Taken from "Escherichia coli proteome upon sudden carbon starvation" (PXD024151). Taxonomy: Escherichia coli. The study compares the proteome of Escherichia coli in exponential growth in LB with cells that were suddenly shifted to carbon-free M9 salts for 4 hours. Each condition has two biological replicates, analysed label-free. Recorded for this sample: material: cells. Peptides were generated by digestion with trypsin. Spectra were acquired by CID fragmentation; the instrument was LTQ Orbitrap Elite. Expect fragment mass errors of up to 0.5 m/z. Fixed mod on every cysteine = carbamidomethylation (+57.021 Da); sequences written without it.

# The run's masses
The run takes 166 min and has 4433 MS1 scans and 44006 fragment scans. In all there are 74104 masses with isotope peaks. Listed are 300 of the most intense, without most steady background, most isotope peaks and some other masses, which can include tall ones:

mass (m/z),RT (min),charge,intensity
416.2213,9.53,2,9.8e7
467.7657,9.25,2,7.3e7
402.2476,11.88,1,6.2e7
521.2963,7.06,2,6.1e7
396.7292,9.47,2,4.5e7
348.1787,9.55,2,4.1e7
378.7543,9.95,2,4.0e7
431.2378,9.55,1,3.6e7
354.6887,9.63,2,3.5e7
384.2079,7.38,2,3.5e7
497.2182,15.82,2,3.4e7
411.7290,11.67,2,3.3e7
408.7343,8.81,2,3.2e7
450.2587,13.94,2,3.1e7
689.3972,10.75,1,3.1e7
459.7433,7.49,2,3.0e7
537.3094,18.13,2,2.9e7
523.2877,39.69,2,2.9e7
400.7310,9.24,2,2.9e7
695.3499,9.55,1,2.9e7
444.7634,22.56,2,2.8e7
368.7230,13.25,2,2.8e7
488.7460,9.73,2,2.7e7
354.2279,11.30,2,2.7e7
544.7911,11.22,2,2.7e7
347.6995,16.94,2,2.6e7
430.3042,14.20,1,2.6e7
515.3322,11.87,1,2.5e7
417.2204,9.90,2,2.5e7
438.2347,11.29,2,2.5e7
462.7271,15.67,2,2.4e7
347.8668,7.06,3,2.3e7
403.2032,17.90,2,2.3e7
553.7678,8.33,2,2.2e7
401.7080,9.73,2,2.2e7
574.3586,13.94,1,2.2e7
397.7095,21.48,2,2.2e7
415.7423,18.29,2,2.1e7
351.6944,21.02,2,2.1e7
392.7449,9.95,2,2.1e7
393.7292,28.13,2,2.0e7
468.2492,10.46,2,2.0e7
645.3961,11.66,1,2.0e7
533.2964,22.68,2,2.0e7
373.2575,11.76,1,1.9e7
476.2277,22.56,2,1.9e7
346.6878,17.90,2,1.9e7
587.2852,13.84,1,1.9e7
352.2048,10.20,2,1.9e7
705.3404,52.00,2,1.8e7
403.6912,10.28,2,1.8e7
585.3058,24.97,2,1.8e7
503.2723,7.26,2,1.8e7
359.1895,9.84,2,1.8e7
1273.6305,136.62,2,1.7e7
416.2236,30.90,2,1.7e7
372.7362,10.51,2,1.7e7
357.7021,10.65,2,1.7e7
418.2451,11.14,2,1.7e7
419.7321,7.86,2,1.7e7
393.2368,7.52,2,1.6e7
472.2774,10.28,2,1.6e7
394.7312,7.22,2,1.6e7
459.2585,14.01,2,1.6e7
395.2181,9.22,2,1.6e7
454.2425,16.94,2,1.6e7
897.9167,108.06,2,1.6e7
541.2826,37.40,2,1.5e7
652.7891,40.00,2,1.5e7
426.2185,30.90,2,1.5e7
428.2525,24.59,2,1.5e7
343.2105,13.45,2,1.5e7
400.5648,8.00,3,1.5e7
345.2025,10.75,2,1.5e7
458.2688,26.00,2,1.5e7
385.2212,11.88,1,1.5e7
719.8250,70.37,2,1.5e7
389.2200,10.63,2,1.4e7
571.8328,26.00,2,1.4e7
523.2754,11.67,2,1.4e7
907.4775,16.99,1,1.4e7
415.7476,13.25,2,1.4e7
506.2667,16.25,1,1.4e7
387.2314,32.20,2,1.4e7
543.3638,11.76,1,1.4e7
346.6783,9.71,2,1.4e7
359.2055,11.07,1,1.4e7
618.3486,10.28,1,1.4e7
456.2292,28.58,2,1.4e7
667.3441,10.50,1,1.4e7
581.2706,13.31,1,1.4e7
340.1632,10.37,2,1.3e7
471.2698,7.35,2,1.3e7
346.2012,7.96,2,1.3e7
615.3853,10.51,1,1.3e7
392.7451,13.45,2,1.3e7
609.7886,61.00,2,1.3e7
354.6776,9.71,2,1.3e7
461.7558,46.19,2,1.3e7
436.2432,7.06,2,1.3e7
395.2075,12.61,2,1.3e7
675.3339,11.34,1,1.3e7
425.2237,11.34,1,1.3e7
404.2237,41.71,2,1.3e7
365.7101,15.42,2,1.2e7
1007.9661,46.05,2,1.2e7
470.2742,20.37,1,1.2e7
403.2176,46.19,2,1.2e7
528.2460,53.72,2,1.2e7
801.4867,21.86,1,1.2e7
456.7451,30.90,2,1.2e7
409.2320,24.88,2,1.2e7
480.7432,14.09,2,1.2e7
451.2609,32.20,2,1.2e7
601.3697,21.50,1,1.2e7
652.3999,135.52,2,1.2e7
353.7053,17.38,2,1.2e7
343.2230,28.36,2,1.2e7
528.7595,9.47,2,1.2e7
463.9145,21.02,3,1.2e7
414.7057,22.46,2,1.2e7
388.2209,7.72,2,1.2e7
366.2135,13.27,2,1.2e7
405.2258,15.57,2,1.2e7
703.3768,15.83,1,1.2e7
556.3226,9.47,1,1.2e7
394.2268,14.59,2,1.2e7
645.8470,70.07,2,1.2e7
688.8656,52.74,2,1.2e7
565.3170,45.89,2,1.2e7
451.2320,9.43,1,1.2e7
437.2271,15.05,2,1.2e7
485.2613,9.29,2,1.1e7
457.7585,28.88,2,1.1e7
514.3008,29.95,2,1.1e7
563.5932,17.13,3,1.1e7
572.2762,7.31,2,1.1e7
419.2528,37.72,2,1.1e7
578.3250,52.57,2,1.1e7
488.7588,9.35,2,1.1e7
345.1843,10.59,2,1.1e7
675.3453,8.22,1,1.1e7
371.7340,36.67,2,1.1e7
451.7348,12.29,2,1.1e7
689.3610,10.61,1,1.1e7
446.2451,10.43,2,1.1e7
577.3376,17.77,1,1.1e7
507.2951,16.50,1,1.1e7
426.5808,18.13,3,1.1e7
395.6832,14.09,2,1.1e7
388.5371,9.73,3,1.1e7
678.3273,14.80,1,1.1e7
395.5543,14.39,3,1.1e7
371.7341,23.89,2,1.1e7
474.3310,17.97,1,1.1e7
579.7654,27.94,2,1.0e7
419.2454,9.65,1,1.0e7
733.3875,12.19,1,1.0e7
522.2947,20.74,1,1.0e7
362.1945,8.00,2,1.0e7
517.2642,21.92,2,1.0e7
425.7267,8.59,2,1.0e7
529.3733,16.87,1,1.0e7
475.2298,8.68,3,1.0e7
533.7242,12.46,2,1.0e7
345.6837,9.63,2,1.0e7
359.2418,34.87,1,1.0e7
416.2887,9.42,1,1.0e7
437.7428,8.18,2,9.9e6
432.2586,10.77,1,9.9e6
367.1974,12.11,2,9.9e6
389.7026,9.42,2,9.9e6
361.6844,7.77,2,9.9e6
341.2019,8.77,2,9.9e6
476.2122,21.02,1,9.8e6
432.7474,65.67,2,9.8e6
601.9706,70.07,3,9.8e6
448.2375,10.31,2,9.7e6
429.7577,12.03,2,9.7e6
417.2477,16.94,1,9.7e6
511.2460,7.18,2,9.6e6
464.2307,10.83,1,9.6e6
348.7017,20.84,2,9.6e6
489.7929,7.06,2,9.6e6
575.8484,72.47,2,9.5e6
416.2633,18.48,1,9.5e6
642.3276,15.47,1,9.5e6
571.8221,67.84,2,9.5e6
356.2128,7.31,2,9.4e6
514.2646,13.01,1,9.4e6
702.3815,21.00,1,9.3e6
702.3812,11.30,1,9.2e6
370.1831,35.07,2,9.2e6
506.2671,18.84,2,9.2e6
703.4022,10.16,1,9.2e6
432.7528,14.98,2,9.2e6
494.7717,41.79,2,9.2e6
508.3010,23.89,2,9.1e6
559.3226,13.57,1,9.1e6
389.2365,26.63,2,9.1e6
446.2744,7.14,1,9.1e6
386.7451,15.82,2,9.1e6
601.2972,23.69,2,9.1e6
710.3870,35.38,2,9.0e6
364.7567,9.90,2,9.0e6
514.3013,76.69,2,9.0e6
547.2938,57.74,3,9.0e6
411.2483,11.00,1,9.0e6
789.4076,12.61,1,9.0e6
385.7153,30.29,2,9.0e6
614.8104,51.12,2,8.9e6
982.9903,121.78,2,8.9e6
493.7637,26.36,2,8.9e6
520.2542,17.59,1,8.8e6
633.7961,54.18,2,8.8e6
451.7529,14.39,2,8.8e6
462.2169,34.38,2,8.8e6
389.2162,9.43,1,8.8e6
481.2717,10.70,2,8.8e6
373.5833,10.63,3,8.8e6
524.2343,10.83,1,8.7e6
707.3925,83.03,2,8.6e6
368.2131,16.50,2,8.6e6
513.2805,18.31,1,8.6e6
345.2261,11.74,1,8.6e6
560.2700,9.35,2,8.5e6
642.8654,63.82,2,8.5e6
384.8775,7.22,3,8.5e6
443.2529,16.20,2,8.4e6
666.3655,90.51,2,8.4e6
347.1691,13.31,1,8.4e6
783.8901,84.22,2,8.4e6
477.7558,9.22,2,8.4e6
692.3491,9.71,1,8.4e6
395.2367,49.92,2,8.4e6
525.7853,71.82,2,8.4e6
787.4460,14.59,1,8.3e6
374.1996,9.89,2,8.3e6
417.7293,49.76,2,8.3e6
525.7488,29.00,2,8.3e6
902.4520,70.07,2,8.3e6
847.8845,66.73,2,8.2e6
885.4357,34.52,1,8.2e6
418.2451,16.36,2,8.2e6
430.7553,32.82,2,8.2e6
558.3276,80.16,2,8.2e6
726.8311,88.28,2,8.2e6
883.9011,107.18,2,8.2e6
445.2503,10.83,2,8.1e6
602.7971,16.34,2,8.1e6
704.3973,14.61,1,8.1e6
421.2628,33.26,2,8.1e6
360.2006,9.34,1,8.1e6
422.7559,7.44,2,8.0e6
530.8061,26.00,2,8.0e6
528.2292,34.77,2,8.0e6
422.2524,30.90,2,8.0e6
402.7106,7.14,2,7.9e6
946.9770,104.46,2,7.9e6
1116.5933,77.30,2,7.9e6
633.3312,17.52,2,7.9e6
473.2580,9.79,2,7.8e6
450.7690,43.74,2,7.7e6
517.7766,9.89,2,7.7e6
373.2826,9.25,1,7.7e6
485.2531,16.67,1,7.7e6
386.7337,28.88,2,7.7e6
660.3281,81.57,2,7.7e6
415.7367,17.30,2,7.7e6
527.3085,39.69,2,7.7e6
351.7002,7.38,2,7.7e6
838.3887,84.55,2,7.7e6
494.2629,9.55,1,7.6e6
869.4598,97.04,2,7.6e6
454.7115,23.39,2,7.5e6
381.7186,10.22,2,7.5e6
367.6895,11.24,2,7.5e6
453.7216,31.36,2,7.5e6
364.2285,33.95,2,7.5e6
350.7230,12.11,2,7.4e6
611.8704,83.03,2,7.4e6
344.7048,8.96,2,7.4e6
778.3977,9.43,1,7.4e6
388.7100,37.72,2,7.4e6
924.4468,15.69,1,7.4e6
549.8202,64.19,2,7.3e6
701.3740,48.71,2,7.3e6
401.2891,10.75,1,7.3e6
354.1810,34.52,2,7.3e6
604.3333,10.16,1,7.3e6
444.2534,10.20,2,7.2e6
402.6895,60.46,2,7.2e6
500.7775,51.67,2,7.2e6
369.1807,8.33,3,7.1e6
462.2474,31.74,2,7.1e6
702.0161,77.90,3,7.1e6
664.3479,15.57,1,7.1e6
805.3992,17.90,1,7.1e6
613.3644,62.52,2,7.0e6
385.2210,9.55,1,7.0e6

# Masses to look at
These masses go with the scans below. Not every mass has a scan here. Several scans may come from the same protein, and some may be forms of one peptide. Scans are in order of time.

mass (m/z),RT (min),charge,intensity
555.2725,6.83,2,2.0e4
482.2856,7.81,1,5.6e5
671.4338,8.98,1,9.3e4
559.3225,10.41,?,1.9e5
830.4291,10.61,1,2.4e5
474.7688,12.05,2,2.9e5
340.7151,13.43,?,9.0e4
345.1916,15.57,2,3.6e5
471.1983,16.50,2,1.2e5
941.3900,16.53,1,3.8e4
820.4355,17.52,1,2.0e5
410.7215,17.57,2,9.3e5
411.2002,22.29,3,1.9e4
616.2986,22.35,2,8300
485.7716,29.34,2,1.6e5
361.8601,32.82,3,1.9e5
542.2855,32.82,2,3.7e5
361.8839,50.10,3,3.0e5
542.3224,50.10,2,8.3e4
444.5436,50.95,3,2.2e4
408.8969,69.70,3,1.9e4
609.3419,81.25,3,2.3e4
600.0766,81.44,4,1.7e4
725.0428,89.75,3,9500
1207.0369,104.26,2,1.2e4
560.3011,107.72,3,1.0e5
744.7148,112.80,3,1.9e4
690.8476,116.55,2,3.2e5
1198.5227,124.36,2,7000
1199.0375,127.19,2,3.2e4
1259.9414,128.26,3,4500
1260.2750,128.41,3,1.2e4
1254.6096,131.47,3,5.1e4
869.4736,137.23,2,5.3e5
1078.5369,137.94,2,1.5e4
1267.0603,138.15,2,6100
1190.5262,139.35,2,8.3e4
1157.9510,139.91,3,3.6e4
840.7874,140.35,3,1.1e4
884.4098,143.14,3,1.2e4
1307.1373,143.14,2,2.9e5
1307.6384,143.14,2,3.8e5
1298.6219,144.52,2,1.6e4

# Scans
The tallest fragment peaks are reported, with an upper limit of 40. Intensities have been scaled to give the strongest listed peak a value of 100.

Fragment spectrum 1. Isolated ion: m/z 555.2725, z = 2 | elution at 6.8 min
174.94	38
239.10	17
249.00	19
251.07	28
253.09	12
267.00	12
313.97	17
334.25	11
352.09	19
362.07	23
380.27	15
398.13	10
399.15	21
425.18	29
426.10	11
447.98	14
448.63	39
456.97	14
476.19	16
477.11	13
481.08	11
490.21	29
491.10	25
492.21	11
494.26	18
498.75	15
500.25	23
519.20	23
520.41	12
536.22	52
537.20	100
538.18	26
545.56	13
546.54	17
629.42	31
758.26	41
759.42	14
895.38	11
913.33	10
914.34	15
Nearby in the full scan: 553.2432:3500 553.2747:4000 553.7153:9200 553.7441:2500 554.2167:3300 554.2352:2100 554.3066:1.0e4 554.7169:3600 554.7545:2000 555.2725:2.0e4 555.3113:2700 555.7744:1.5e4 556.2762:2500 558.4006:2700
Candidate sequences:
  ITHEETHSR [near certain]
Source protein: Maltose regulon regulatory protein MalI (malI, P18811)
Annotation:
  174.94 y1+
  334.25 b3-H2O+
  352.09 b3+
  399.15 y3+
  448.63 y7++
  481.08 b4+
  498.75 y8++
  500.25 y4+
  546.54 parent-H2O++
  629.42 y5+
  758.26 y6+
  759.42 y6+ isotope
  895.38 y7+

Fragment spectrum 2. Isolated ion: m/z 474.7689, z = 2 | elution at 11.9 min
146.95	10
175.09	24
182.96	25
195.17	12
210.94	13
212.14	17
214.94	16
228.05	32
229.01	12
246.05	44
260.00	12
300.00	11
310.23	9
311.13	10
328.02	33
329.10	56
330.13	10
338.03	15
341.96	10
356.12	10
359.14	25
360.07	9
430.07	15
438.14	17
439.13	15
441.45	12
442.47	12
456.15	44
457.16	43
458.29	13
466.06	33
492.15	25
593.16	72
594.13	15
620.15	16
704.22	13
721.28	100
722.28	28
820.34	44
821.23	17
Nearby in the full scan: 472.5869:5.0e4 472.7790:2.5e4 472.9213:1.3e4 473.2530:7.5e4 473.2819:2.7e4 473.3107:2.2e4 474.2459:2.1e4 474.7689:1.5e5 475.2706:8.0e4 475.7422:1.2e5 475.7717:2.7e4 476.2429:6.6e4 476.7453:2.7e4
Candidate sequences:
  KVQTYPGR [near certain]
Source protein: Glycerophosphodiester phosphodiesterase, periplasmic (glpQ, P09394)
Annotation:
  175.09 y1+
  228.05 b2+
  311.13 y3-H2O+
  328.02 a3+
  329.10 y3+
  338.03 b3-H2O+
  356.12 b3+
  359.14 b6++
  466.06 parent-H2O++
  492.15 y4+
  593.16 y5+
  594.13 y5+ isotope
  620.15 b5+
  704.22 y6-NH3+
  721.28 y6+
  722.28 y6+ isotope
  820.34 y7+
  821.23 y7+ isotope

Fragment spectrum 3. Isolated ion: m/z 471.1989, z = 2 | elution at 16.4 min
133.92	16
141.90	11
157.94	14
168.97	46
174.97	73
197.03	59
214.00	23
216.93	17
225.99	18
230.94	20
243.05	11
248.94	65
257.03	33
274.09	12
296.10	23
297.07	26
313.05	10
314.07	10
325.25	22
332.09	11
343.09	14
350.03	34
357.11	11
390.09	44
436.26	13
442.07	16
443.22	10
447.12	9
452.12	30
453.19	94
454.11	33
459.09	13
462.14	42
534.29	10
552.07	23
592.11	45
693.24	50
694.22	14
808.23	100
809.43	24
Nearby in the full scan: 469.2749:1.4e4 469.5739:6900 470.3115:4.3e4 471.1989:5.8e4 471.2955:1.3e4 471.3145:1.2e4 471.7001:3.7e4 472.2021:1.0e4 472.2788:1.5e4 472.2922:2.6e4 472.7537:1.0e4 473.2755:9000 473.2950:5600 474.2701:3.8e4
Candidate sequences:
  KNFSDTDD [near certain]
Source protein: Small ribosomal subunit biogenesis GTPase RsgA (rsgA, P39286)
Annotation:
  133.92 y1+
  225.99 b2-NH3+
  230.94 y2-H2O+
  243.05 b2+
  248.94 y2+
  332.09 y3-H2O+
  350.03 y3+
  390.09 b3+
  459.09 b4-H2O+
  462.14 parent-H2O++
  552.07 y5+
  592.11 b5+
  693.24 b6+
  694.22 b6+ isotope
  808.23 b7+

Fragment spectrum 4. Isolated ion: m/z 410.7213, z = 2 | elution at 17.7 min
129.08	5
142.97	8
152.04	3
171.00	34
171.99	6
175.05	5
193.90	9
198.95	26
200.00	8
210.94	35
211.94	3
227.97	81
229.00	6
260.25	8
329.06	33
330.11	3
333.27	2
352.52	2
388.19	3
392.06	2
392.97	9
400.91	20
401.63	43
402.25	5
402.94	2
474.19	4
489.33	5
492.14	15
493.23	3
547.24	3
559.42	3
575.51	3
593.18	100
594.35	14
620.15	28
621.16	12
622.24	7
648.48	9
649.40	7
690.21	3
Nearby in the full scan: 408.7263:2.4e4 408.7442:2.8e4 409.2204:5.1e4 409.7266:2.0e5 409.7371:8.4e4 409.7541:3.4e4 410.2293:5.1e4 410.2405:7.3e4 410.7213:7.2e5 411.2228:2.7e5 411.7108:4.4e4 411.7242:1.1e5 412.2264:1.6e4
Against scan 2, this peptide measures about 128.10 Da lighter. The peaks in common include that scan's y1+ and y5+. Shifted by that mass: that scan's b3+ to 227.97 (b2+ here).
Candidate sequences:
  VQTYPGR [near certain]
Source protein: Glycerophosphodiester phosphodiesterase, periplasmic (glpQ, P09394)
Annotation:
  175.05 y1+
  210.94 b2-NH3+
  227.97 b2+
  329.06 y3+ or b3+
  401.63 parent-H2O++
  492.14 y4+ or b4+
  593.18 y5+
  594.35 y5+ isotope

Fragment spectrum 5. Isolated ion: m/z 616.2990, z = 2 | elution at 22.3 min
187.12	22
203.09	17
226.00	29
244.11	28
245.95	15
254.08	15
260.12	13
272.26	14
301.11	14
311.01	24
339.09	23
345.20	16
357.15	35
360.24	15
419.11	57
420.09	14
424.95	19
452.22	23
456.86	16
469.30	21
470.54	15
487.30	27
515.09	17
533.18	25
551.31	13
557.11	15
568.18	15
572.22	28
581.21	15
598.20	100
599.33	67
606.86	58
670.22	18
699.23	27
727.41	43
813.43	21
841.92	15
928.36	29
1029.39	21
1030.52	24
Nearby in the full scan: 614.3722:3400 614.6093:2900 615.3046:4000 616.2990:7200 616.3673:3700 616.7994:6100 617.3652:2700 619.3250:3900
Candidate sequences:
  TTTSNGHNPFR [near certain]
Source protein: Outer membrane protein TolC (tolC, P02930)
Annotation:
  203.09 b2+
  419.11 y3+
  420.09 y3+ isotope
  515.09 y9++ or y4-H2O+
  533.18 y4+
  606.86 parent-H2O++
  670.22 y5+
  699.23 b7+
  727.41 y6+
  813.43 b8+
  928.36 y8+
  1029.39 y9+

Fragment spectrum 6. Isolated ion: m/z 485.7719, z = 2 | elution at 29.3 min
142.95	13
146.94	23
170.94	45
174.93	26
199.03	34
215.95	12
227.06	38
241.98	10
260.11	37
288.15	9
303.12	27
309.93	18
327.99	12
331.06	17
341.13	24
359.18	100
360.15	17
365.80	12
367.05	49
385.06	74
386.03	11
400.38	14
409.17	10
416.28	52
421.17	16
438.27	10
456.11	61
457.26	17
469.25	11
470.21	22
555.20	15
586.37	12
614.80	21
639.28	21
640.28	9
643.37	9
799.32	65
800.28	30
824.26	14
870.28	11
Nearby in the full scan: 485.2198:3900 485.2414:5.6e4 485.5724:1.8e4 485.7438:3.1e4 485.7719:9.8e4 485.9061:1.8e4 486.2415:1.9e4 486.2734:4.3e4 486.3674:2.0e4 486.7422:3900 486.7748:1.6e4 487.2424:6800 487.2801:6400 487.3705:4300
Candidate sequences:
  (pyro)-QESGVALRK [near certain]
Source protein: L-cystine-binding protein TcyJ (tcyJ, P0AEM9)
Annotation:
  146.94 y1+
  303.12 y2+
  327.99 b3+
  365.80 y7++
  367.05 b4-H2O+
  385.06 b4+
  386.03 b4+ isotope
  416.28 y3+
  469.25 y4-H2O+
  470.21 y4-NH3+
  555.20 b6+
  586.37 y5+
  643.37 y6+
  824.26 b8+

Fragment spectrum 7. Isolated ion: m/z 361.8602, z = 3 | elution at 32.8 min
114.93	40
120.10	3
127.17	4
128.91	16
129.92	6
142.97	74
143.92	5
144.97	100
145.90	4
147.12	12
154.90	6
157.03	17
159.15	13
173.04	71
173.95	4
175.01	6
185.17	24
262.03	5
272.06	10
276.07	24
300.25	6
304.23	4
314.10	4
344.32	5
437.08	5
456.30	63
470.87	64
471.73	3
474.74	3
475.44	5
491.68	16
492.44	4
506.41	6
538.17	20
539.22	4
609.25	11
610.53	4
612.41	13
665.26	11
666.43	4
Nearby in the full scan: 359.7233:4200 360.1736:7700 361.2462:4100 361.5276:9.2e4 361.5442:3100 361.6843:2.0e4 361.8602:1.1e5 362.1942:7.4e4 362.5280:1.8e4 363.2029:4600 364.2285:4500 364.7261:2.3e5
Candidate sequences:
  TAWIHEQAK [near certain]
Source protein: Universal stress protein E (uspE, P0AAC2)
Annotation:
  144.97 a2+
  147.12 y1+
  159.15 immonium W
  173.04 b2+
  456.30 y7++
  475.44 y4+
  491.68 y8++
  609.25 b5+
  612.41 y5+

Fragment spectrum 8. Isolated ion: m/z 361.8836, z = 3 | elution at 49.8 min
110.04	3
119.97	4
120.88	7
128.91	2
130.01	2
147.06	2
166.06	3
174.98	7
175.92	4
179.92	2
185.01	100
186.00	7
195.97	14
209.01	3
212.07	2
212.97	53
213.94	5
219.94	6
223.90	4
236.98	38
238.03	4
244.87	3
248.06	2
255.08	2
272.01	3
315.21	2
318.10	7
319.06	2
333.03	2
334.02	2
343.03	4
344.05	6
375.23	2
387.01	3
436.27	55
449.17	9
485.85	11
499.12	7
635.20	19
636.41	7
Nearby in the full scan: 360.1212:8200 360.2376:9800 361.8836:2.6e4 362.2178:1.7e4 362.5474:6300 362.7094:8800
Candidate sequences:
  LVVHPYTVR [near certain]
Source protein: Glycerophosphodiester phosphodiesterase, periplasmic (glpQ, P09394)
Annotation:
  110.04 immonium H
  174.98 y1+
  185.01 a2+
  195.97 b2-NH3+
  212.97 b2+
  436.27 y7++
  449.17 b4+
  485.85 y8++
  635.20 y5+

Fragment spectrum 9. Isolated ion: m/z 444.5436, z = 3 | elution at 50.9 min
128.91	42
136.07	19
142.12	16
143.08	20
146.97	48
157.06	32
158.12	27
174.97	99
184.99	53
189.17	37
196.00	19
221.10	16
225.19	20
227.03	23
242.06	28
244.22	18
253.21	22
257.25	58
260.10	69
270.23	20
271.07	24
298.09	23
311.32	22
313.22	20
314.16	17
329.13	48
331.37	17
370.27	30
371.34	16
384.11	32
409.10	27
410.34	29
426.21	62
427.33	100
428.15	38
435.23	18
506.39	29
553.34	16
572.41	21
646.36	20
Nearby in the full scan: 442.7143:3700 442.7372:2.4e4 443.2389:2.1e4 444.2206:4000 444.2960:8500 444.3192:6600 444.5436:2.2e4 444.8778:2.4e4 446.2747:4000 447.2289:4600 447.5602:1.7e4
Candidate sequences: unassigned

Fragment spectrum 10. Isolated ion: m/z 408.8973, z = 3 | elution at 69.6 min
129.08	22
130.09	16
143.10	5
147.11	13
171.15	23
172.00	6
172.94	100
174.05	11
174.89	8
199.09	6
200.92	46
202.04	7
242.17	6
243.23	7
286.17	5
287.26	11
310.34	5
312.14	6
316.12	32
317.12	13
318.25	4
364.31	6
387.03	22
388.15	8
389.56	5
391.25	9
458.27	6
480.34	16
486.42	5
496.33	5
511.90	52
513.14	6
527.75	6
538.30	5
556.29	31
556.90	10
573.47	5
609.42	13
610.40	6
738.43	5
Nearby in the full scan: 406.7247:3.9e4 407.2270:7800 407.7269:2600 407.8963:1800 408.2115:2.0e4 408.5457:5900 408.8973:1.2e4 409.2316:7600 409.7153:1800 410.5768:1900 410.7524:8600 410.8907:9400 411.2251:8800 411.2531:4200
Candidate sequences:
  IGASSAIEALHR [very likely]
Source protein: Putative glutamate--cysteine ligase 2 (ybdK, Q8XBX1)
Annotation:
  143.10 a2+
  171.15 b2+
  242.17 b3+
  312.14 y2+
  496.33 y4+
  527.75 y10++
  556.29 y11++
  738.43 y6+

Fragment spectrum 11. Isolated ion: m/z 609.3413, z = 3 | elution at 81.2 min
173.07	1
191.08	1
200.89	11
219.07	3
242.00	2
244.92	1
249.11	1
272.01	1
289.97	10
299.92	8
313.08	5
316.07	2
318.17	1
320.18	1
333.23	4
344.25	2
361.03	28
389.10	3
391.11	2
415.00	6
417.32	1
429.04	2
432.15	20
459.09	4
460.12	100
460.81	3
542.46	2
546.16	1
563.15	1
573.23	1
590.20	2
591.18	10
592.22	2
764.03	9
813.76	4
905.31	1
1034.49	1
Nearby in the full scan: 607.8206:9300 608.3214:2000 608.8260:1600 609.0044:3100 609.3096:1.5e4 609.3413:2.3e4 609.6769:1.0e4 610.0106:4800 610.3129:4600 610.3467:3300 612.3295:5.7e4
Candidate sequences:
  AAFSMNVRTFVLVKDK [long shot]
Source protein: Probable cyclic di-GMP phosphodiesterase PdeN (pdeN, P76446), if the peptide is right
Annotation:
  289.97 b3+
  361.03 b7++

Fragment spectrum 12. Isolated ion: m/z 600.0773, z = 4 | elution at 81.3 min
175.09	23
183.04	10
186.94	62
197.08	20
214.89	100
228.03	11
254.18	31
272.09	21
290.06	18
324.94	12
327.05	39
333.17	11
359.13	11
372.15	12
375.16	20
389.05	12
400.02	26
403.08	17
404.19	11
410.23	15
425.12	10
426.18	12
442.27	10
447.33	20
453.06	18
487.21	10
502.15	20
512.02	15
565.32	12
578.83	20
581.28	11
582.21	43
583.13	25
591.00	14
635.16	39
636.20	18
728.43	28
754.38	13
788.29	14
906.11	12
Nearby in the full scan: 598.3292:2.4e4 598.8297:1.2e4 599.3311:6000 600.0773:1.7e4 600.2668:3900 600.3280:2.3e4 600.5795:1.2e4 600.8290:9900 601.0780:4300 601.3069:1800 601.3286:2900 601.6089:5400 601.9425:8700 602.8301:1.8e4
Candidate sequences:
  LTGMVQDAQQNKLVVHPYTVR [very likely]
Source protein: Glycerophosphodiester phosphodiesterase, periplasmic (glpQ, P09394)
Annotation:
  175.09 y1+
  186.94 a2+
  197.08 b2-H2O+
  214.89 b2+
  272.09 b3+
  375.16 y3+
  403.08 b4+
  502.15 b5+
  635.16 y5+
  636.20 y5+ isotope
  788.29 a8+

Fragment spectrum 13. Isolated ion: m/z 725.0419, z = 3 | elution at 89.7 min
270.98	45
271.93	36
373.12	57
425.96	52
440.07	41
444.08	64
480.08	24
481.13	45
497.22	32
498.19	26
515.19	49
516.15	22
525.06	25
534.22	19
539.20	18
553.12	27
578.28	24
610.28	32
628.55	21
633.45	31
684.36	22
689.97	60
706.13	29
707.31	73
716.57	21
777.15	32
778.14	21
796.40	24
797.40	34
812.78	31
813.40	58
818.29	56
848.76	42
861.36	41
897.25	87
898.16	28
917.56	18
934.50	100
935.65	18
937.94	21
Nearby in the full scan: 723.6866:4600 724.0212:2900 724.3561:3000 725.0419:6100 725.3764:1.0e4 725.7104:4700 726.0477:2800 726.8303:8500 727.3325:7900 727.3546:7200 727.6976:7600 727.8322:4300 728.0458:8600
Candidate sequences: none found

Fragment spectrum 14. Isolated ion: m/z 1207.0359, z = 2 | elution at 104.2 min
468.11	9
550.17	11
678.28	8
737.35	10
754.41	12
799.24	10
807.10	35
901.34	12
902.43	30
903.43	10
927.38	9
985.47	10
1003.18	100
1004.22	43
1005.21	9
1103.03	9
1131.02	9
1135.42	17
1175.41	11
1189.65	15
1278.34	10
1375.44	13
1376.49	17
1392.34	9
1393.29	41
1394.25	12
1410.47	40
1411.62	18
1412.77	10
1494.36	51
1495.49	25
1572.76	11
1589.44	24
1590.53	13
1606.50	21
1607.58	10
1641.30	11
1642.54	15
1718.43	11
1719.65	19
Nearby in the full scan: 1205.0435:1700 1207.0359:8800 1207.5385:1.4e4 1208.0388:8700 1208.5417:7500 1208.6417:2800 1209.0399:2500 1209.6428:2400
Candidate sequences:
  QKLDTWFSEM(ox)QPVEETQDGE [very likely]
Source protein: Probable GTP-binding protein EngB (engB, P0A6P7)
Annotation:
  468.11 b4-NH3+
  678.28 y6+
  754.41 b12++ or b6-H2O+
  807.10 y7+
  901.34 b7-H2O+
  902.43 b7-NH3+
  903.43 b7-NH3+ isotope
  1003.18 y9+
  1004.22 y9+ isotope
  1135.42 b9+
  1278.34 y11+
  1392.34 b11-H2O+
  1410.47 b11+
  1411.62 b11+ isotope
  1494.36 y13+
  1495.49 y13+ isotope
  1589.44 b13-NH3+
  1590.53 b13-NH3+ isotope
  1606.50 b13+
  1607.58 b13+ isotope
  1641.30 y14+

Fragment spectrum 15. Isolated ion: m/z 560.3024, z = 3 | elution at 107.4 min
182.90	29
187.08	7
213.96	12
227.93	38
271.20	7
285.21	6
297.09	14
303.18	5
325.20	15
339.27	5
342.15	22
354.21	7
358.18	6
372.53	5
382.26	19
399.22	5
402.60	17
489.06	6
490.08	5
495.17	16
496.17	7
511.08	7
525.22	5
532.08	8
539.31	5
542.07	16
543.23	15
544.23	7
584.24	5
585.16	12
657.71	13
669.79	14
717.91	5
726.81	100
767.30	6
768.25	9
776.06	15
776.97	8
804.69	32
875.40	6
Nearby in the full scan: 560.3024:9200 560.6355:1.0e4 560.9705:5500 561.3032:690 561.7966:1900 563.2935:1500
Candidate sequences:
  AGVNGLFTDFPDKAVK [near certain]
Source protein: Glycerophosphodiester phosphodiesterase, periplasmic (glpQ, P09394)
Annotation:
  227.93 b3+
  325.20 b4-NH3+
  342.15 b4+
  382.26 b5-NH3+
  399.22 b5+
  511.08 y9++
  584.24 y10++
  657.71 y6+
  669.79 y12++
  726.81 y13++
  776.06 y14++
  804.69 y7+ or y15++
  875.40 b9+

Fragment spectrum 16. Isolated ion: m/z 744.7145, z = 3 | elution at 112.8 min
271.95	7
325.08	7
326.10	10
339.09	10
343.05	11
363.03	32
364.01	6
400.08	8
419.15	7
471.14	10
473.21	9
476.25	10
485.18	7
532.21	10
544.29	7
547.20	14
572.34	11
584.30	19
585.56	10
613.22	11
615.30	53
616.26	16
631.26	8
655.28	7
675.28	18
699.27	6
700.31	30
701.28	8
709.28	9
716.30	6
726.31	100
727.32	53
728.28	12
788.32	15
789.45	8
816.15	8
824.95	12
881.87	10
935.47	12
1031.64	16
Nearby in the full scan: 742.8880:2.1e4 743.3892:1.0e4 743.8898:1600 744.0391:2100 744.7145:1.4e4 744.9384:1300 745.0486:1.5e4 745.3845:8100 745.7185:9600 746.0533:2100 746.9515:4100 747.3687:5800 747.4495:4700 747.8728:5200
Candidate sequences:
  AVNDAIAEMQKDGTLQALSEK [near certain]
Source protein: L-cystine-binding protein TcyJ (tcyJ, P0AEM9)
Annotation:
  363.03 y3+
  364.01 y3+ isotope
  400.08 b4+
  471.14 b5+
  476.25 y4+
  547.20 y5+
  584.30 b6+
  655.28 b7+
  675.28 y6+
  788.32 y7+
  824.95 y15++
  881.87 y16++
  935.47 b18++
  1031.64 y19++

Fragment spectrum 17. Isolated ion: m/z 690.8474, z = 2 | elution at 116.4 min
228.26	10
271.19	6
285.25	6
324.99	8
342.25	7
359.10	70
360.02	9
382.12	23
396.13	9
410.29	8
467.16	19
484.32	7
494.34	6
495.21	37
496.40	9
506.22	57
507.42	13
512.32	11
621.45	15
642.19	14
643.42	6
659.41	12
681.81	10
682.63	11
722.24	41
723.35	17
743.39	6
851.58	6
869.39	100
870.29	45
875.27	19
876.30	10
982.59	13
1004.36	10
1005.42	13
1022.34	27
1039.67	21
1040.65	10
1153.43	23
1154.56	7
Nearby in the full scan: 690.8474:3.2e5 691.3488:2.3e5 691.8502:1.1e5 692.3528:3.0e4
Compared with scan 15, this peptide measures about 298.21 Da lighter. Shared peaks include that scan's b3+ and b9+. Shifted by that mass: scan 15's y6+ to 359.10 (y3+ here).
Candidate sequences:
  AGVNGLFTDFPDK [near certain]
Source protein: Glycerophosphodiester phosphodiesterase, periplasmic (glpQ, P09394)
Annotation:
  228.26 b3+
  324.99 b4-NH3+
  359.10 y3+
  360.02 y3+ isotope
  382.12 b5-NH3+
  484.32 a6+
  494.34 b6-H2O+
  495.21 b6-NH3+
  496.40 b6-NH3+ isotope
  506.22 y4+
  512.32 b6+
  621.45 y5+
  642.19 b7-NH3+
  659.41 b7+
  681.81 parent-H2O++
  682.63 parent-NH3++
  722.24 y6+
  723.35 y6+ isotope
  743.39 b8-NH3+
  851.58 y7-H2O+
  869.39 y7+
  870.29 y7+ isotope
  875.27 b9+
  876.30 b9+ isotope
  982.59 y8+
  1004.36 b10-H2O+
  1005.42 b10-NH3+
  1022.34 b10+
  1039.67 y9+
  1040.65 y9+ isotope
  1153.43 y10+
  1154.56 y10+ isotope

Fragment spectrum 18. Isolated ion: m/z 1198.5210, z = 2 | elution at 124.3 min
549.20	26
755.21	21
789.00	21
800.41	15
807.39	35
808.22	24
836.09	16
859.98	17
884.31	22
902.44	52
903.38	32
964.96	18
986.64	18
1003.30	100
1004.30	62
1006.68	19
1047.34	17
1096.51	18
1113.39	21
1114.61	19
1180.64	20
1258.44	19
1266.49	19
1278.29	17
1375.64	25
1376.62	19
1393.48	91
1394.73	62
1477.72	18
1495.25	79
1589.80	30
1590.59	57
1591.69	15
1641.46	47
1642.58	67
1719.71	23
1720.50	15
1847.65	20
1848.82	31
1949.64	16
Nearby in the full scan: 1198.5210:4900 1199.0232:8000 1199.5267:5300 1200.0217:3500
Compared with scan 14, the neutral mass is about 17.03 Da lighter. Shared peaks include scan 14's y7+, y9+, y11+ and y14+. Shifted by that mass: scan 14's b11+ to 1393.48, b13+ to 1589.80.
Candidate sequences:
  (pyro)-QKLDTWFSEM(ox)QPVEETQDGE [very likely]
Source protein: Probable GTP-binding protein EngB (engB, P0A6P7)
Annotation:
  549.20 y5+
  755.21 b6+
  807.39 y7+
  859.98 b14++
  884.31 b7-H2O+
  902.44 b7+
  903.38 b7+ isotope
  1003.30 y9+
  1004.30 y9+ isotope
  1096.51 b18++
  1113.39 y10-H2O+
  1278.29 y11+
  1375.64 b11-H2O+
  1376.62 b11-H2O+ isotope
  1393.48 b11+
  1589.80 b13+
  1641.46 y14+
  1847.65 b15+

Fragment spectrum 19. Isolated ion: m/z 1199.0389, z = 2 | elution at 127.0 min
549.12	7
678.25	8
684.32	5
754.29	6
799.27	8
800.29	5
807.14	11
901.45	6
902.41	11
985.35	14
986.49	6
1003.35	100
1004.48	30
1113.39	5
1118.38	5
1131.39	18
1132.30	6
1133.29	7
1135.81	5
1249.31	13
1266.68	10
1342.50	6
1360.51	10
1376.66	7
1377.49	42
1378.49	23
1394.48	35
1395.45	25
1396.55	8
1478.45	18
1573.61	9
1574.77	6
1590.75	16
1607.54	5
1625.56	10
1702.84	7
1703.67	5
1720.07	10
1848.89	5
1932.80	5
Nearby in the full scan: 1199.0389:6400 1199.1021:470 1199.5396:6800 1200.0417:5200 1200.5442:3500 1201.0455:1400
Against scan 14, this peptide measures about 15.99 Da lighter. The peaks in common include that scan's y6+, y7+ and y9+. Shifted by that mass: scan 14's b11+ to 1394.48, b13+ to 1590.75, y13+ to 1478.45, y14+ to 1625.56.
Candidate sequences:
  QKLDTWFSEMQPVEETQDGE [very likely]
Source protein: Probable GTP-binding protein EngB (engB, P0A6P7)
Annotation:
  549.12 y5+
  678.25 y6+
  754.29 b6-H2O+
  807.14 y7+
  901.45 b7-H2O+
  902.41 b7-NH3+
  985.35 y9-H2O+
  986.49 y9-H2O+ isotope
  1003.35 y9+
  1004.48 y9+ isotope
  1113.39 y10-H2O+
  1118.38 b9-NH3+
  1131.39 y10+
  1132.30 y10+ isotope
  1249.31 b10-NH3+
  1266.68 b10+
  1376.66 b11-H2O+
  1377.49 b11-NH3+
  1378.49 b11-NH3+ isotope
  1394.48 b11+
  1395.45 b11+ isotope
  1478.45 y13+
  1573.61 b13-NH3+
  1574.77 b13-NH3+ isotope
  1590.75 b13+
  1607.54 y14-H2O+
  1625.56 y14+
  1702.84 b14-NH3+
  1703.67 b14-NH3+ isotope
  1848.89 b15+
  1932.80 b16-NH3+

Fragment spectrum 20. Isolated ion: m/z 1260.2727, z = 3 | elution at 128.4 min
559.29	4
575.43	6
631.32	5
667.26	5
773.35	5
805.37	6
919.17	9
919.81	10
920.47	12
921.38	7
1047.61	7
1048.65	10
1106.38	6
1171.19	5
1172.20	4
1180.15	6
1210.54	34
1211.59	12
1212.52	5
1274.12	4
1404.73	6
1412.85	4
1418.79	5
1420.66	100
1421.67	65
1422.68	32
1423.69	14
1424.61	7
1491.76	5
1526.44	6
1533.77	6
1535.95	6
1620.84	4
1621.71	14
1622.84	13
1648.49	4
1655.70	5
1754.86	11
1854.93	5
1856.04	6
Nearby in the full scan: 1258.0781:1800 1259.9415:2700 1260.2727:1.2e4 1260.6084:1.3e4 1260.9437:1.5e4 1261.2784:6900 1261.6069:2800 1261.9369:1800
Candidate sequences:
  GAAGTQYDDSNM(ox)GQNKVGLSFSLPIYQGGMVNSQVK picked at isotope +1 [toss-up]
  GAAGTQYDDSNM(ox)GQN(deam)KVGLSFSLPIYQGGMVNSQVK [long shot]
  GAAGTQYDDSN(deam)M(ox)GQNKVGLSFSLPIYQGGMVNSQVK [long shot]
  GAAGTQYDDSNM(ox)GQ(deam)NKVGLSFSLPIYQGGMVNSQVK [long shot]
Source protein: Outer membrane protein TolC (tolC, P02930), if the peptide is right
Annotation, taking the likeliest candidate:
  575.43 y5+
  631.32 b7-H2O+
  805.37 y7+
  919.17 y9+ or y17-H2O++
  1047.61 y10+
  1210.54 y11+
  1211.59 y11+ isotope
  1420.66 y13+
  1421.67 y13+ isotope
  1526.44 b15+
  1533.77 y14+
  1620.84 y15+
  1854.93 y17+
  1856.04 y17+ isotope

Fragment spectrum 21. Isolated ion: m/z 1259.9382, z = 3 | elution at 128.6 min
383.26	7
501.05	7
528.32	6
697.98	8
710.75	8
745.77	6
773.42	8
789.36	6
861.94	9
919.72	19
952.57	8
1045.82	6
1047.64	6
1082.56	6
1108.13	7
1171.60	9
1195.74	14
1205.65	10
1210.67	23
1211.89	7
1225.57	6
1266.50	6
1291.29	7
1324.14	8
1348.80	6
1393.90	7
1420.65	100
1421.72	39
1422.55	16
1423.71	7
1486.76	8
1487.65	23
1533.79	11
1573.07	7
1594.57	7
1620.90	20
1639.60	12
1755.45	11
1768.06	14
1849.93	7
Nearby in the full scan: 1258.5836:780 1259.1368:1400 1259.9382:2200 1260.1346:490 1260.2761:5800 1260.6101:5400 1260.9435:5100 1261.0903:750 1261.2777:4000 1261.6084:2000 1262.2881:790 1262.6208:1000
Candidate sequences:
  GAAGTQYDDSNM(ox)GQNKVGLSFSLPIYQGGMVNSQVK [very likely]
Source protein: Outer membrane protein TolC (tolC, P02930)
Annotation:
  710.75 y13++
  919.72 y9+
  1047.64 y10+
  1210.67 y11+
  1266.50 b13-H2O+
  1420.65 y13+
  1421.72 y13+ isotope
  1487.65 b29++
  1533.79 y14+
  1620.90 y15+
  1768.06 y16+

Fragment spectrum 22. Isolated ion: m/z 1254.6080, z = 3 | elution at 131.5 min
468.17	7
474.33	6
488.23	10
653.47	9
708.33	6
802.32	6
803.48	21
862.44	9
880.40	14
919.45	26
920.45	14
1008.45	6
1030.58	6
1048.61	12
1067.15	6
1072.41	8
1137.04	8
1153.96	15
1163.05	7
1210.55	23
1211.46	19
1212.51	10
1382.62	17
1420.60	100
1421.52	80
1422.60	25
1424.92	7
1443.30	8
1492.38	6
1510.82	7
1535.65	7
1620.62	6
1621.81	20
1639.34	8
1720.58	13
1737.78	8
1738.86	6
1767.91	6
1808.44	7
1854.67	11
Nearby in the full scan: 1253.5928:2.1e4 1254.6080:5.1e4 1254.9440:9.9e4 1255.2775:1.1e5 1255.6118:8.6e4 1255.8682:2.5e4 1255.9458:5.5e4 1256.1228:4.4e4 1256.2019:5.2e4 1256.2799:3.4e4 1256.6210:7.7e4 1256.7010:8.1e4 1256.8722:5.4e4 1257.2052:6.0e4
Compared with scan 21, this peptide measures about 15.99 Da lighter. The peaks in common include that scan's y9+, y11+, y13+ and y16+.
Candidate sequences:
  GAAGTQYDDSNMGQNKVGLSFSLPIYQGGMVNSQVK [very likely]
Source protein: Outer membrane protein TolC (tolC, P02930)
Annotation:
  468.17 b6-H2O+
  862.44 y8+
  919.45 y9+
  920.45 y9+ isotope
  1030.58 y10-NH3+
  1210.55 y11+
  1420.60 y13+
  1421.52 y13+ isotope
  1535.65 b30-H2O++
  1620.62 b16-H2O+
  1737.78 b17+
  1738.86 b17+ isotope
  1767.91 y16+

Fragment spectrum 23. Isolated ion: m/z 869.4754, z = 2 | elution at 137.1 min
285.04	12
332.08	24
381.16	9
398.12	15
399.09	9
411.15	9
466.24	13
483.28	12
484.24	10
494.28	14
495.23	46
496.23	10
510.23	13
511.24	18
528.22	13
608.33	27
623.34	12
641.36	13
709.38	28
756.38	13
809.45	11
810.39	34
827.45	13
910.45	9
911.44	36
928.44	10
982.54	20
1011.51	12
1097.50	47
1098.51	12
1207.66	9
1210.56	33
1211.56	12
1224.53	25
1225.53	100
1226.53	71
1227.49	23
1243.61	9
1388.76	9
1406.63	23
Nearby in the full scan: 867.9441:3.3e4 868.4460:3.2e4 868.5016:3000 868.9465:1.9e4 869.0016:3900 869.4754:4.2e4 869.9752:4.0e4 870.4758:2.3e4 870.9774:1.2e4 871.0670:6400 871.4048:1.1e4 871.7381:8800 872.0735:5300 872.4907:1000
Candidate sequences:
  TIVDVLDATTTLYNAK [near certain]
Source protein: Outer membrane protein TolC (tolC, P02930)
Annotation:
  332.08 y3+
  411.15 b4-H2O+
  495.23 y4+
  496.23 y4+ isotope
  510.23 b5-H2O+
  511.24 b5-NH3+
  528.22 b5+
  608.33 y5+
  623.34 b6-H2O+
  641.36 b6+
  709.38 y6+
  756.38 b7+
  809.45 b8-H2O+
  810.39 y7+
  827.45 b8+
  910.45 b9-H2O+
  911.44 y8+
  928.44 b9+
  982.54 y9+
  1011.51 b10-H2O+
  1097.50 y10+
  1098.51 y10+ isotope
  1210.56 y11+
  1211.56 y11+ isotope
  1243.61 b12+
  1388.76 b13-H2O+
  1406.63 b13+

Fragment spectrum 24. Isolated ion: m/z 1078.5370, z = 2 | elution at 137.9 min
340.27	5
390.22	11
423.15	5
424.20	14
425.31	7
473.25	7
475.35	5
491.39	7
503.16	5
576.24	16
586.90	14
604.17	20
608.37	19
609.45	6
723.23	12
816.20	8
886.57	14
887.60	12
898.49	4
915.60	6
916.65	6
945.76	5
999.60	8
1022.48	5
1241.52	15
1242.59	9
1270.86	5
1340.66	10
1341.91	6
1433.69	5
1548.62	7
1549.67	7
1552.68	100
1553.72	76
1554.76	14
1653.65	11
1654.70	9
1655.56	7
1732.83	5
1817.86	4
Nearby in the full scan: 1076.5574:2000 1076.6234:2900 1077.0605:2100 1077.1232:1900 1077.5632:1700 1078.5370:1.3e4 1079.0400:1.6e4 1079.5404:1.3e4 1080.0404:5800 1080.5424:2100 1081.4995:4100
Candidate sequences:
  LPEYTPDVNQLYDALYNK [near certain]
Source protein: Glycerophosphodiester phosphodiesterase, periplasmic (glpQ, P09394)
Annotation:
  340.27 b3+
  424.20 y3+
  475.35 a4+
  503.16 b4+
  576.24 a5+
  604.17 b5+
  608.37 y5+
  609.45 y5+ isotope
  723.23 y6+
  816.20 b7+
  886.57 y7+
  915.60 b8+
  999.60 y8+
  1241.52 y10+
  1242.59 y10+ isotope
  1340.66 y11+
  1433.69 b12+
  1548.62 b13+
  1549.67 b13+ isotope
  1552.68 y13+
  1553.72 y13+ isotope
  1653.65 y14+
  1654.70 y14+ isotope
  1732.83 b15+

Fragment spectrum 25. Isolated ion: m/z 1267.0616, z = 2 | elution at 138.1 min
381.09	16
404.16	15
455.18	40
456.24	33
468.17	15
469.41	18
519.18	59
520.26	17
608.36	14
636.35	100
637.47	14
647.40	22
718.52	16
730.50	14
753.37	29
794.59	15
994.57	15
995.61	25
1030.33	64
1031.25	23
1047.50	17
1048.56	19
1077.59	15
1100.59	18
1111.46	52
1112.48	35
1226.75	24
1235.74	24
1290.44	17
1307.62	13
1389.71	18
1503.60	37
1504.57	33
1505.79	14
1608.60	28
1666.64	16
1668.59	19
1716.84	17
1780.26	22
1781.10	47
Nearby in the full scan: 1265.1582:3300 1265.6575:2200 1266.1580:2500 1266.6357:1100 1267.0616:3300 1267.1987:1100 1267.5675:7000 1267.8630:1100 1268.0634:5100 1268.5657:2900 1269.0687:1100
Candidate sequences:
  (pyro)-QPDGSWVNYNYDWMFKPGAM(ox)K [near certain]
Source protein: Glycerophosphodiester phosphodiesterase, periplasmic (glpQ, P09394)
Annotation:
  381.09 b4+
  404.16 y4-H2O+
  468.17 b5+
  519.18 y5+
  520.26 y5+ isotope
  636.35 b6-H2O+
  637.47 b6-H2O+ isotope
  647.40 y6+
  753.37 b7+
  794.59 y7+
  1030.33 b9+
  1031.25 b9+ isotope
  1111.46 y9+
  1112.48 y9+ isotope
  1226.75 y10+
  1290.44 b11-NH3+
  1307.62 b11+
  1389.71 y11+
  1503.60 y12+
  1504.57 y12+ isotope
  1608.60 b13+
  1666.64 y13+
  1781.10 y14+

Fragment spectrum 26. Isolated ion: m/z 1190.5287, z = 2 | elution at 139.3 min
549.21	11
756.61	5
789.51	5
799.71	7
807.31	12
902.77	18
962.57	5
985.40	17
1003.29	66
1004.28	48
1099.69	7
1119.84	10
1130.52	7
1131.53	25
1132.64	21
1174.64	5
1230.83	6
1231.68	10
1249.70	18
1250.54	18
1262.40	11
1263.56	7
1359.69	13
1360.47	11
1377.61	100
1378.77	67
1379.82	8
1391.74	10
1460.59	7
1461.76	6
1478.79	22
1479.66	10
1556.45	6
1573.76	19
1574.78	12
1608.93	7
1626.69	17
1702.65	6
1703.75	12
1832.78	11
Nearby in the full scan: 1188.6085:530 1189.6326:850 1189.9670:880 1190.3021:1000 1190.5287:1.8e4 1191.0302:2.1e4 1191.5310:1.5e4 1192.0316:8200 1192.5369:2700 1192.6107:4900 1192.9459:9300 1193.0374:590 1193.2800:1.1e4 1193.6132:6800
Relative to scan 18, the neutral mass is about 15.98 Da lighter. Shared peaks include scan 18's y5+, y7+ and y9+. Moved by the same mass: that scan's b11+ to 1377.61, b13+ to 1573.76, y11+ to 1262.40.
Candidate sequences:
  (pyro)-QKLDTWFSEMQPVEETQDGE [very likely]
Source protein: Probable GTP-binding protein EngB (engB, P0A6P7)
Annotation:
  549.21 y5+
  789.51 y7-H2O+
  807.31 y7+
  985.40 y9-H2O+
  1003.29 y9+
  1004.28 y9+ isotope
  1131.53 y10+
  1132.64 y10+ isotope
  1231.68 b10-H2O+
  1249.70 b10+
  1250.54 b10+ isotope
  1262.40 y11+
  1263.56 y11+ isotope
  1359.69 b11-H2O+
  1377.61 b11+
  1378.77 b11+ isotope
  1391.74 y12+
  1460.59 y13-H2O+
  1461.76 y13-H2O+ isotope
  1478.79 y13+
  1479.66 y13+ isotope
  1573.76 b13+
  1574.78 b13+ isotope
  1702.65 b14+

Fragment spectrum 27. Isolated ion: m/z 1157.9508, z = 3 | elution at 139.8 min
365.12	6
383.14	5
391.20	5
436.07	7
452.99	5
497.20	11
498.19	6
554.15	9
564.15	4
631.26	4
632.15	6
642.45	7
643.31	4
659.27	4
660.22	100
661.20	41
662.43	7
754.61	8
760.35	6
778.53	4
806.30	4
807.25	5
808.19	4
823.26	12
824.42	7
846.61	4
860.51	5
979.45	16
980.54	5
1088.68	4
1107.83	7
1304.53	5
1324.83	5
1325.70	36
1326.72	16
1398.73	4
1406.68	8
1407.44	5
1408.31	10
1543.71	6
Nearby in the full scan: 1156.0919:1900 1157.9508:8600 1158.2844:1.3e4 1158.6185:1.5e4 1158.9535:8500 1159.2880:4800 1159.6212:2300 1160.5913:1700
Candidate sequences:
  (pyro)-QITGNYYPELAALNVENFKTDKPQPVNALLK [very likely]
Source protein: Outer membrane protein TolC (tolC, P02930)
Annotation:
  365.12 b4-H2O+
  383.14 b4+
  497.20 b5+
  554.15 y10++
  660.22 b6+
  661.20 b6+ isotope
  754.61 y7+
  806.30 b7-NH3+
  823.26 b7+
  824.42 b7+ isotope
  979.45 y9+
  980.54 y9+ isotope
  1107.83 y10+
  1304.53 b12+
  1325.70 y24++
  1406.68 y25++
  1408.31 b25++

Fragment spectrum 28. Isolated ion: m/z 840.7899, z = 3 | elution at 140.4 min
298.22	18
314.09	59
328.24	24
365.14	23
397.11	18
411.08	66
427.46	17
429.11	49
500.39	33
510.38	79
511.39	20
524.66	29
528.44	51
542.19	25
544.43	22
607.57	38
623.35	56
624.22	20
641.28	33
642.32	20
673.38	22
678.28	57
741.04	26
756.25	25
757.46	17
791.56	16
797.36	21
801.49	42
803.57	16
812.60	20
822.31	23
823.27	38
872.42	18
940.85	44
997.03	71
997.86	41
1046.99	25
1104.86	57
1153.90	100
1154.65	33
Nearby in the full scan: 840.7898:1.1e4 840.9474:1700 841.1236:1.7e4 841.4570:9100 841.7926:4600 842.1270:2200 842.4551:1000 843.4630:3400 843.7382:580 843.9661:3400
Candidate sequences:
  TIVDVLDATTTLYNAKQELANAR [near certain]
Source protein: Outer membrane protein TolC (tolC, P02930)
Annotation:
  314.09 b3+
  411.08 b4-H2O+
  429.11 b4+
  641.28 b6+
  673.38 y6+
  756.25 b7+
  797.36 y14++
  801.49 y7+
  940.85 y17++
  997.03 y18++
  1046.99 y19++
  1153.90 y21++

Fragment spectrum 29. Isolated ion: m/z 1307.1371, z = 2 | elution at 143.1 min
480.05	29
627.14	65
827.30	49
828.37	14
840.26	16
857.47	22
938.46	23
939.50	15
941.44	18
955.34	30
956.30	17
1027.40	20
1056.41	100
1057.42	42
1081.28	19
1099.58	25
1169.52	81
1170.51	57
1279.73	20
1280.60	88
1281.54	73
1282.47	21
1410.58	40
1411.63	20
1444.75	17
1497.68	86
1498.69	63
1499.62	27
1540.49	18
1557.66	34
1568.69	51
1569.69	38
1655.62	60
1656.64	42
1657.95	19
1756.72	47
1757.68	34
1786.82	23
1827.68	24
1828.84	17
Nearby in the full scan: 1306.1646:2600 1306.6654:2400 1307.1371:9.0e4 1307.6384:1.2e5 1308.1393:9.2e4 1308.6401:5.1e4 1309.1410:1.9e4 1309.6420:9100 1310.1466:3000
Candidate sequences:
  DANGINSNATSASLQLTQSIFDMSK [near certain]
Source protein: Outer membrane protein TolC (tolC, P02930)
Annotation:
  480.05 y4+
  627.14 y5+
  827.30 y7+
  828.37 y7+ isotope
  840.26 b9-NH3+
  941.44 b10-NH3+
  955.34 y8+
  956.30 y8+ isotope
  1027.40 b11-H2O+
  1056.41 y9+
  1057.42 y9+ isotope
  1169.52 y10+
  1170.51 y10+ isotope
  1410.58 y12+
  1411.63 y12+ isotope
  1444.75 b15+
  1497.68 y13+
  1498.69 y13+ isotope
  1557.66 b16+
  1568.69 y14+
  1569.69 y14+ isotope
  1655.62 y15+
  1656.64 y15+ isotope
  1756.72 y16+
  1757.68 y16+ isotope
  1786.82 b18+
  1827.68 y17+
  1828.84 y17+ isotope

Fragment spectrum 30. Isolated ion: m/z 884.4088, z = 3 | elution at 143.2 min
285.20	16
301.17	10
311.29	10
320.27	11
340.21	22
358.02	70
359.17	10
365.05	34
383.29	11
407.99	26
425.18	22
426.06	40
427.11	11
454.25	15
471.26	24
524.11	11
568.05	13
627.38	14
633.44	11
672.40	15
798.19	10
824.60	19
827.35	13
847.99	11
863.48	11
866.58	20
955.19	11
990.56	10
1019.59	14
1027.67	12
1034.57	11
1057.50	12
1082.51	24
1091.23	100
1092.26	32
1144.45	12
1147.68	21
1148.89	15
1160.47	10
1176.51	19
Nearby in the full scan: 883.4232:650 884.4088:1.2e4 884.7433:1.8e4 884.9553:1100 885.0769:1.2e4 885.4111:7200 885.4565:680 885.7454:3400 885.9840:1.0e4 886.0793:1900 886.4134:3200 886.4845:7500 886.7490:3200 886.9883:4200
Candidate sequences: no confident match

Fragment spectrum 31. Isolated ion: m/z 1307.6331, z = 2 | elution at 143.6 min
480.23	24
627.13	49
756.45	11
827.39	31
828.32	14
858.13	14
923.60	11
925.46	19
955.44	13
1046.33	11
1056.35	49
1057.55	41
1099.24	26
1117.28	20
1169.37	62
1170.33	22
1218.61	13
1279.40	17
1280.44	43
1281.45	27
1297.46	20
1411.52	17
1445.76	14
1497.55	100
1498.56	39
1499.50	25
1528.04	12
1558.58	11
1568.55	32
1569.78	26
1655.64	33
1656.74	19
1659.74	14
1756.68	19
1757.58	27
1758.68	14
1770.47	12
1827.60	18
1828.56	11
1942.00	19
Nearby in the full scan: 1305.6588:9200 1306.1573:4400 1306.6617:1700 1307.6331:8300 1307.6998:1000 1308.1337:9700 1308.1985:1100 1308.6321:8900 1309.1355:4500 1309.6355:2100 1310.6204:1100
Relative to scan 29, the neutral mass is about 0.99 Da heavier. Recurring here: that scan's y8+, y9+, y10+, y13+, y14+, y15+, y16+ and y17+.
Candidate sequences:
  DAN(deam)GINSNATSASLQLTQSIFDMSK [likely]
  DANGIN(deam)SNATSASLQLTQSIFDMSK [long shot]
Source protein: Outer membrane protein TolC (tolC, P02930)
Annotation, taking the likeliest candidate:
  627.13 y5+
  827.39 y7+
  828.32 y7+ isotope
  858.13 b9+
  955.44 y8+
  1046.33 b11+
  1056.35 y9+
  1057.55 y9+ isotope
  1099.24 b12-H2O+
  1117.28 b12+
  1169.37 y10+
  1170.33 y10+ isotope
  1279.40 y11-H2O+
  1280.44 y11-NH3+
  1281.45 y11-NH3+ isotope
  1297.46 y11+
  1497.55 y13+
  1498.56 y13+ isotope
  1558.58 b16+
  1568.55 y14+
  1655.64 y15+
  1656.74 y15+ isotope
  1659.74 b17+
  1756.68 y16+
  1827.60 y17+
  1828.56 y17+ isotope

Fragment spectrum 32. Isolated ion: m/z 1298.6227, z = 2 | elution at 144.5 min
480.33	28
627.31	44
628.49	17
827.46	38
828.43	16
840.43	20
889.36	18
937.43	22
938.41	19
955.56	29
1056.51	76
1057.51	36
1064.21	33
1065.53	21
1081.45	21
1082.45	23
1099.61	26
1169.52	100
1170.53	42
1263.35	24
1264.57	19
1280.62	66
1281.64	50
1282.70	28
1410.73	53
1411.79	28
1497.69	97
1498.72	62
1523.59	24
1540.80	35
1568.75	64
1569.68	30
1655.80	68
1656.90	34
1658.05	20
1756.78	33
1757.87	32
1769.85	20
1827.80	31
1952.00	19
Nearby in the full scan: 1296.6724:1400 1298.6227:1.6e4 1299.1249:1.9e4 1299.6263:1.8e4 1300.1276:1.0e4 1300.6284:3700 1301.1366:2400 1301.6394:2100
Candidate sequences:
  DANGIN(-nh3)SNATSASLQLTQSIFDMSK [long shot]
  DANGINSN(-nh3)ATSASLQLTQSIFDMSK [long shot]
  DAN(-nh3)GINSNATSASLQLTQSIFDMSK [long shot]
Source protein: Outer membrane protein TolC (tolC, P02930), if the peptide is right
Annotation, taking the likeliest candidate:
  480.33 y4+
  627.31 y5+
  628.49 y5+ isotope
  827.46 y7+
  828.43 y7+ isotope
  840.43 b9+
  937.43 y8-H2O+
  955.56 y8+
  1056.51 y9+
  1057.51 y9+ isotope
  1081.45 b12-H2O+
  1082.45 b12-NH3+
  1099.61 b12+
  1169.52 y10+
  1170.53 y10+ isotope
  1410.73 y12+
  1411.79 y12+ isotope
  1497.69 y13+
  1498.72 y13+ isotope
  1523.59 b16-NH3+
  1540.80 b16+
  1568.75 y14+
  1569.68 y14+ isotope
  1655.80 y15+
  1656.90 y15+ isotope
  1756.78 y16+
  1757.87 y16+ isotope
  1769.85 b18+
  1827.80 y17+
  1952.00 b20-H2O+

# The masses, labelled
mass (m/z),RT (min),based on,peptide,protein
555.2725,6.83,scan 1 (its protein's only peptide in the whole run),ITHEETHSR,malI (rests on one peptide)
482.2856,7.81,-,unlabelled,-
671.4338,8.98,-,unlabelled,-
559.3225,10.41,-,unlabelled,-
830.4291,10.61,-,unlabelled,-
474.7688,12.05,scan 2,KVQTYPGR,glpQ
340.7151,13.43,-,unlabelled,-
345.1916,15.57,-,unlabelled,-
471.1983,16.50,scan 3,KNFSDTDD,rsgA
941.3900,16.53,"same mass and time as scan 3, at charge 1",KNFSDTDD,rsgA
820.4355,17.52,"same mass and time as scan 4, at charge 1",VQTYPGR,glpQ
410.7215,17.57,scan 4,VQTYPGR,glpQ
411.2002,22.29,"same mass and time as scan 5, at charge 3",TTTSNGHNPFR,tolC
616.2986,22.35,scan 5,TTTSNGHNPFR,tolC
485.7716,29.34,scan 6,(pyro)-QESGVALRK,tcyJ
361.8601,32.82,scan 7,TAWIHEQAK,uspE
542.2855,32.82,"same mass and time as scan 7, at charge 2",TAWIHEQAK,uspE
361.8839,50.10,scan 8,LVVHPYTVR,glpQ
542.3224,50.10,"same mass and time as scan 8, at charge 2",LVVHPYTVR,glpQ
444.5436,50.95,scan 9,unlabelled,-
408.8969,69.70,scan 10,IGASSAIEALHR,ybdK
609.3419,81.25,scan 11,AAFSMNVRTFVLVKDK (only a guess),"pdeN, if the peptide is right"
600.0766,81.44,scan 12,LTGMVQDAQQNKLVVHPYTVR,glpQ
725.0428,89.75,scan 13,unlabelled,-
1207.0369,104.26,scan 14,QKLDTWFSEM(ox)QPVEETQDGE,engB
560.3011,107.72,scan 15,AGVNGLFTDFPDKAVK,glpQ
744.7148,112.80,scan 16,AVNDAIAEMQKDGTLQALSEK,tcyJ
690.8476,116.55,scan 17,AGVNGLFTDFPDK,glpQ
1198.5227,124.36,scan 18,(pyro)-QKLDTWFSEM(ox)QPVEETQDGE,engB
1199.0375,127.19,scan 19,QKLDTWFSEMQPVEETQDGE,engB
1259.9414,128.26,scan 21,GAAGTQYDDSNM(ox)GQNKVGLSFSLPIYQGGMVNSQVK,tolC
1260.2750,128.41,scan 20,GAAGTQYDDSNM(ox)GQNKVGLSFSLPIYQGGMVNSQVK picked at isotope +1 (only a guess),"tolC, if the peptide is right"
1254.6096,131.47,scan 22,GAAGTQYDDSNMGQNKVGLSFSLPIYQGGMVNSQVK,tolC
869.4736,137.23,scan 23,TIVDVLDATTTLYNAK,tolC
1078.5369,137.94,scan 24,LPEYTPDVNQLYDALYNK,glpQ
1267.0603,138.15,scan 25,(pyro)-QPDGSWVNYNYDWMFKPGAM(ox)K,glpQ
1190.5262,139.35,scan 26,(pyro)-QKLDTWFSEMQPVEETQDGE,engB
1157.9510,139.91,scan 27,(pyro)-QITGNYYPELAALNVENFKTDKPQPVNALLK,tolC
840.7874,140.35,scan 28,TIVDVLDATTTLYNAKQELANAR,tolC
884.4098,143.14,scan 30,unlabelled,-
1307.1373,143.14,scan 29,DANGINSNATSASLQLTQSIFDMSK,tolC
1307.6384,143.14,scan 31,DAN(deam)GINSNATSASLQLTQSIFDMSK (site uncertain),tolC
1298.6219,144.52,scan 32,DANGIN(-nh3)SNATSASLQLTQSIFDMSK (only a guess),"tolC, if the peptide is right"

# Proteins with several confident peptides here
- Scans 2, 4, 8, 12, 15, 17, 24 and 25: 8 peptides of Glycerophosphodiester phosphodiesterase, periplasmic (glpQ, P09394). These scans cover residues 128-135, 248-268, 296-316 and 320-353 of its 358 residues.
- Scans 5, 21, 22, 23, 27, 28, 29 and 31: 6 peptides of Outer membrane protein TolC (tolC, P02930). These scans cover residues 78-102, 206-236, 290-325, 390-412 and 482-492 of its 493 residues. Scans 20 and 32 may belong here too.
- Scans 6 and 16: 2 peptides of L-cystine-binding protein TcyJ (tcyJ, P0AEM9). These scans cover residues 222-230 and 238-258 of its 266 residues.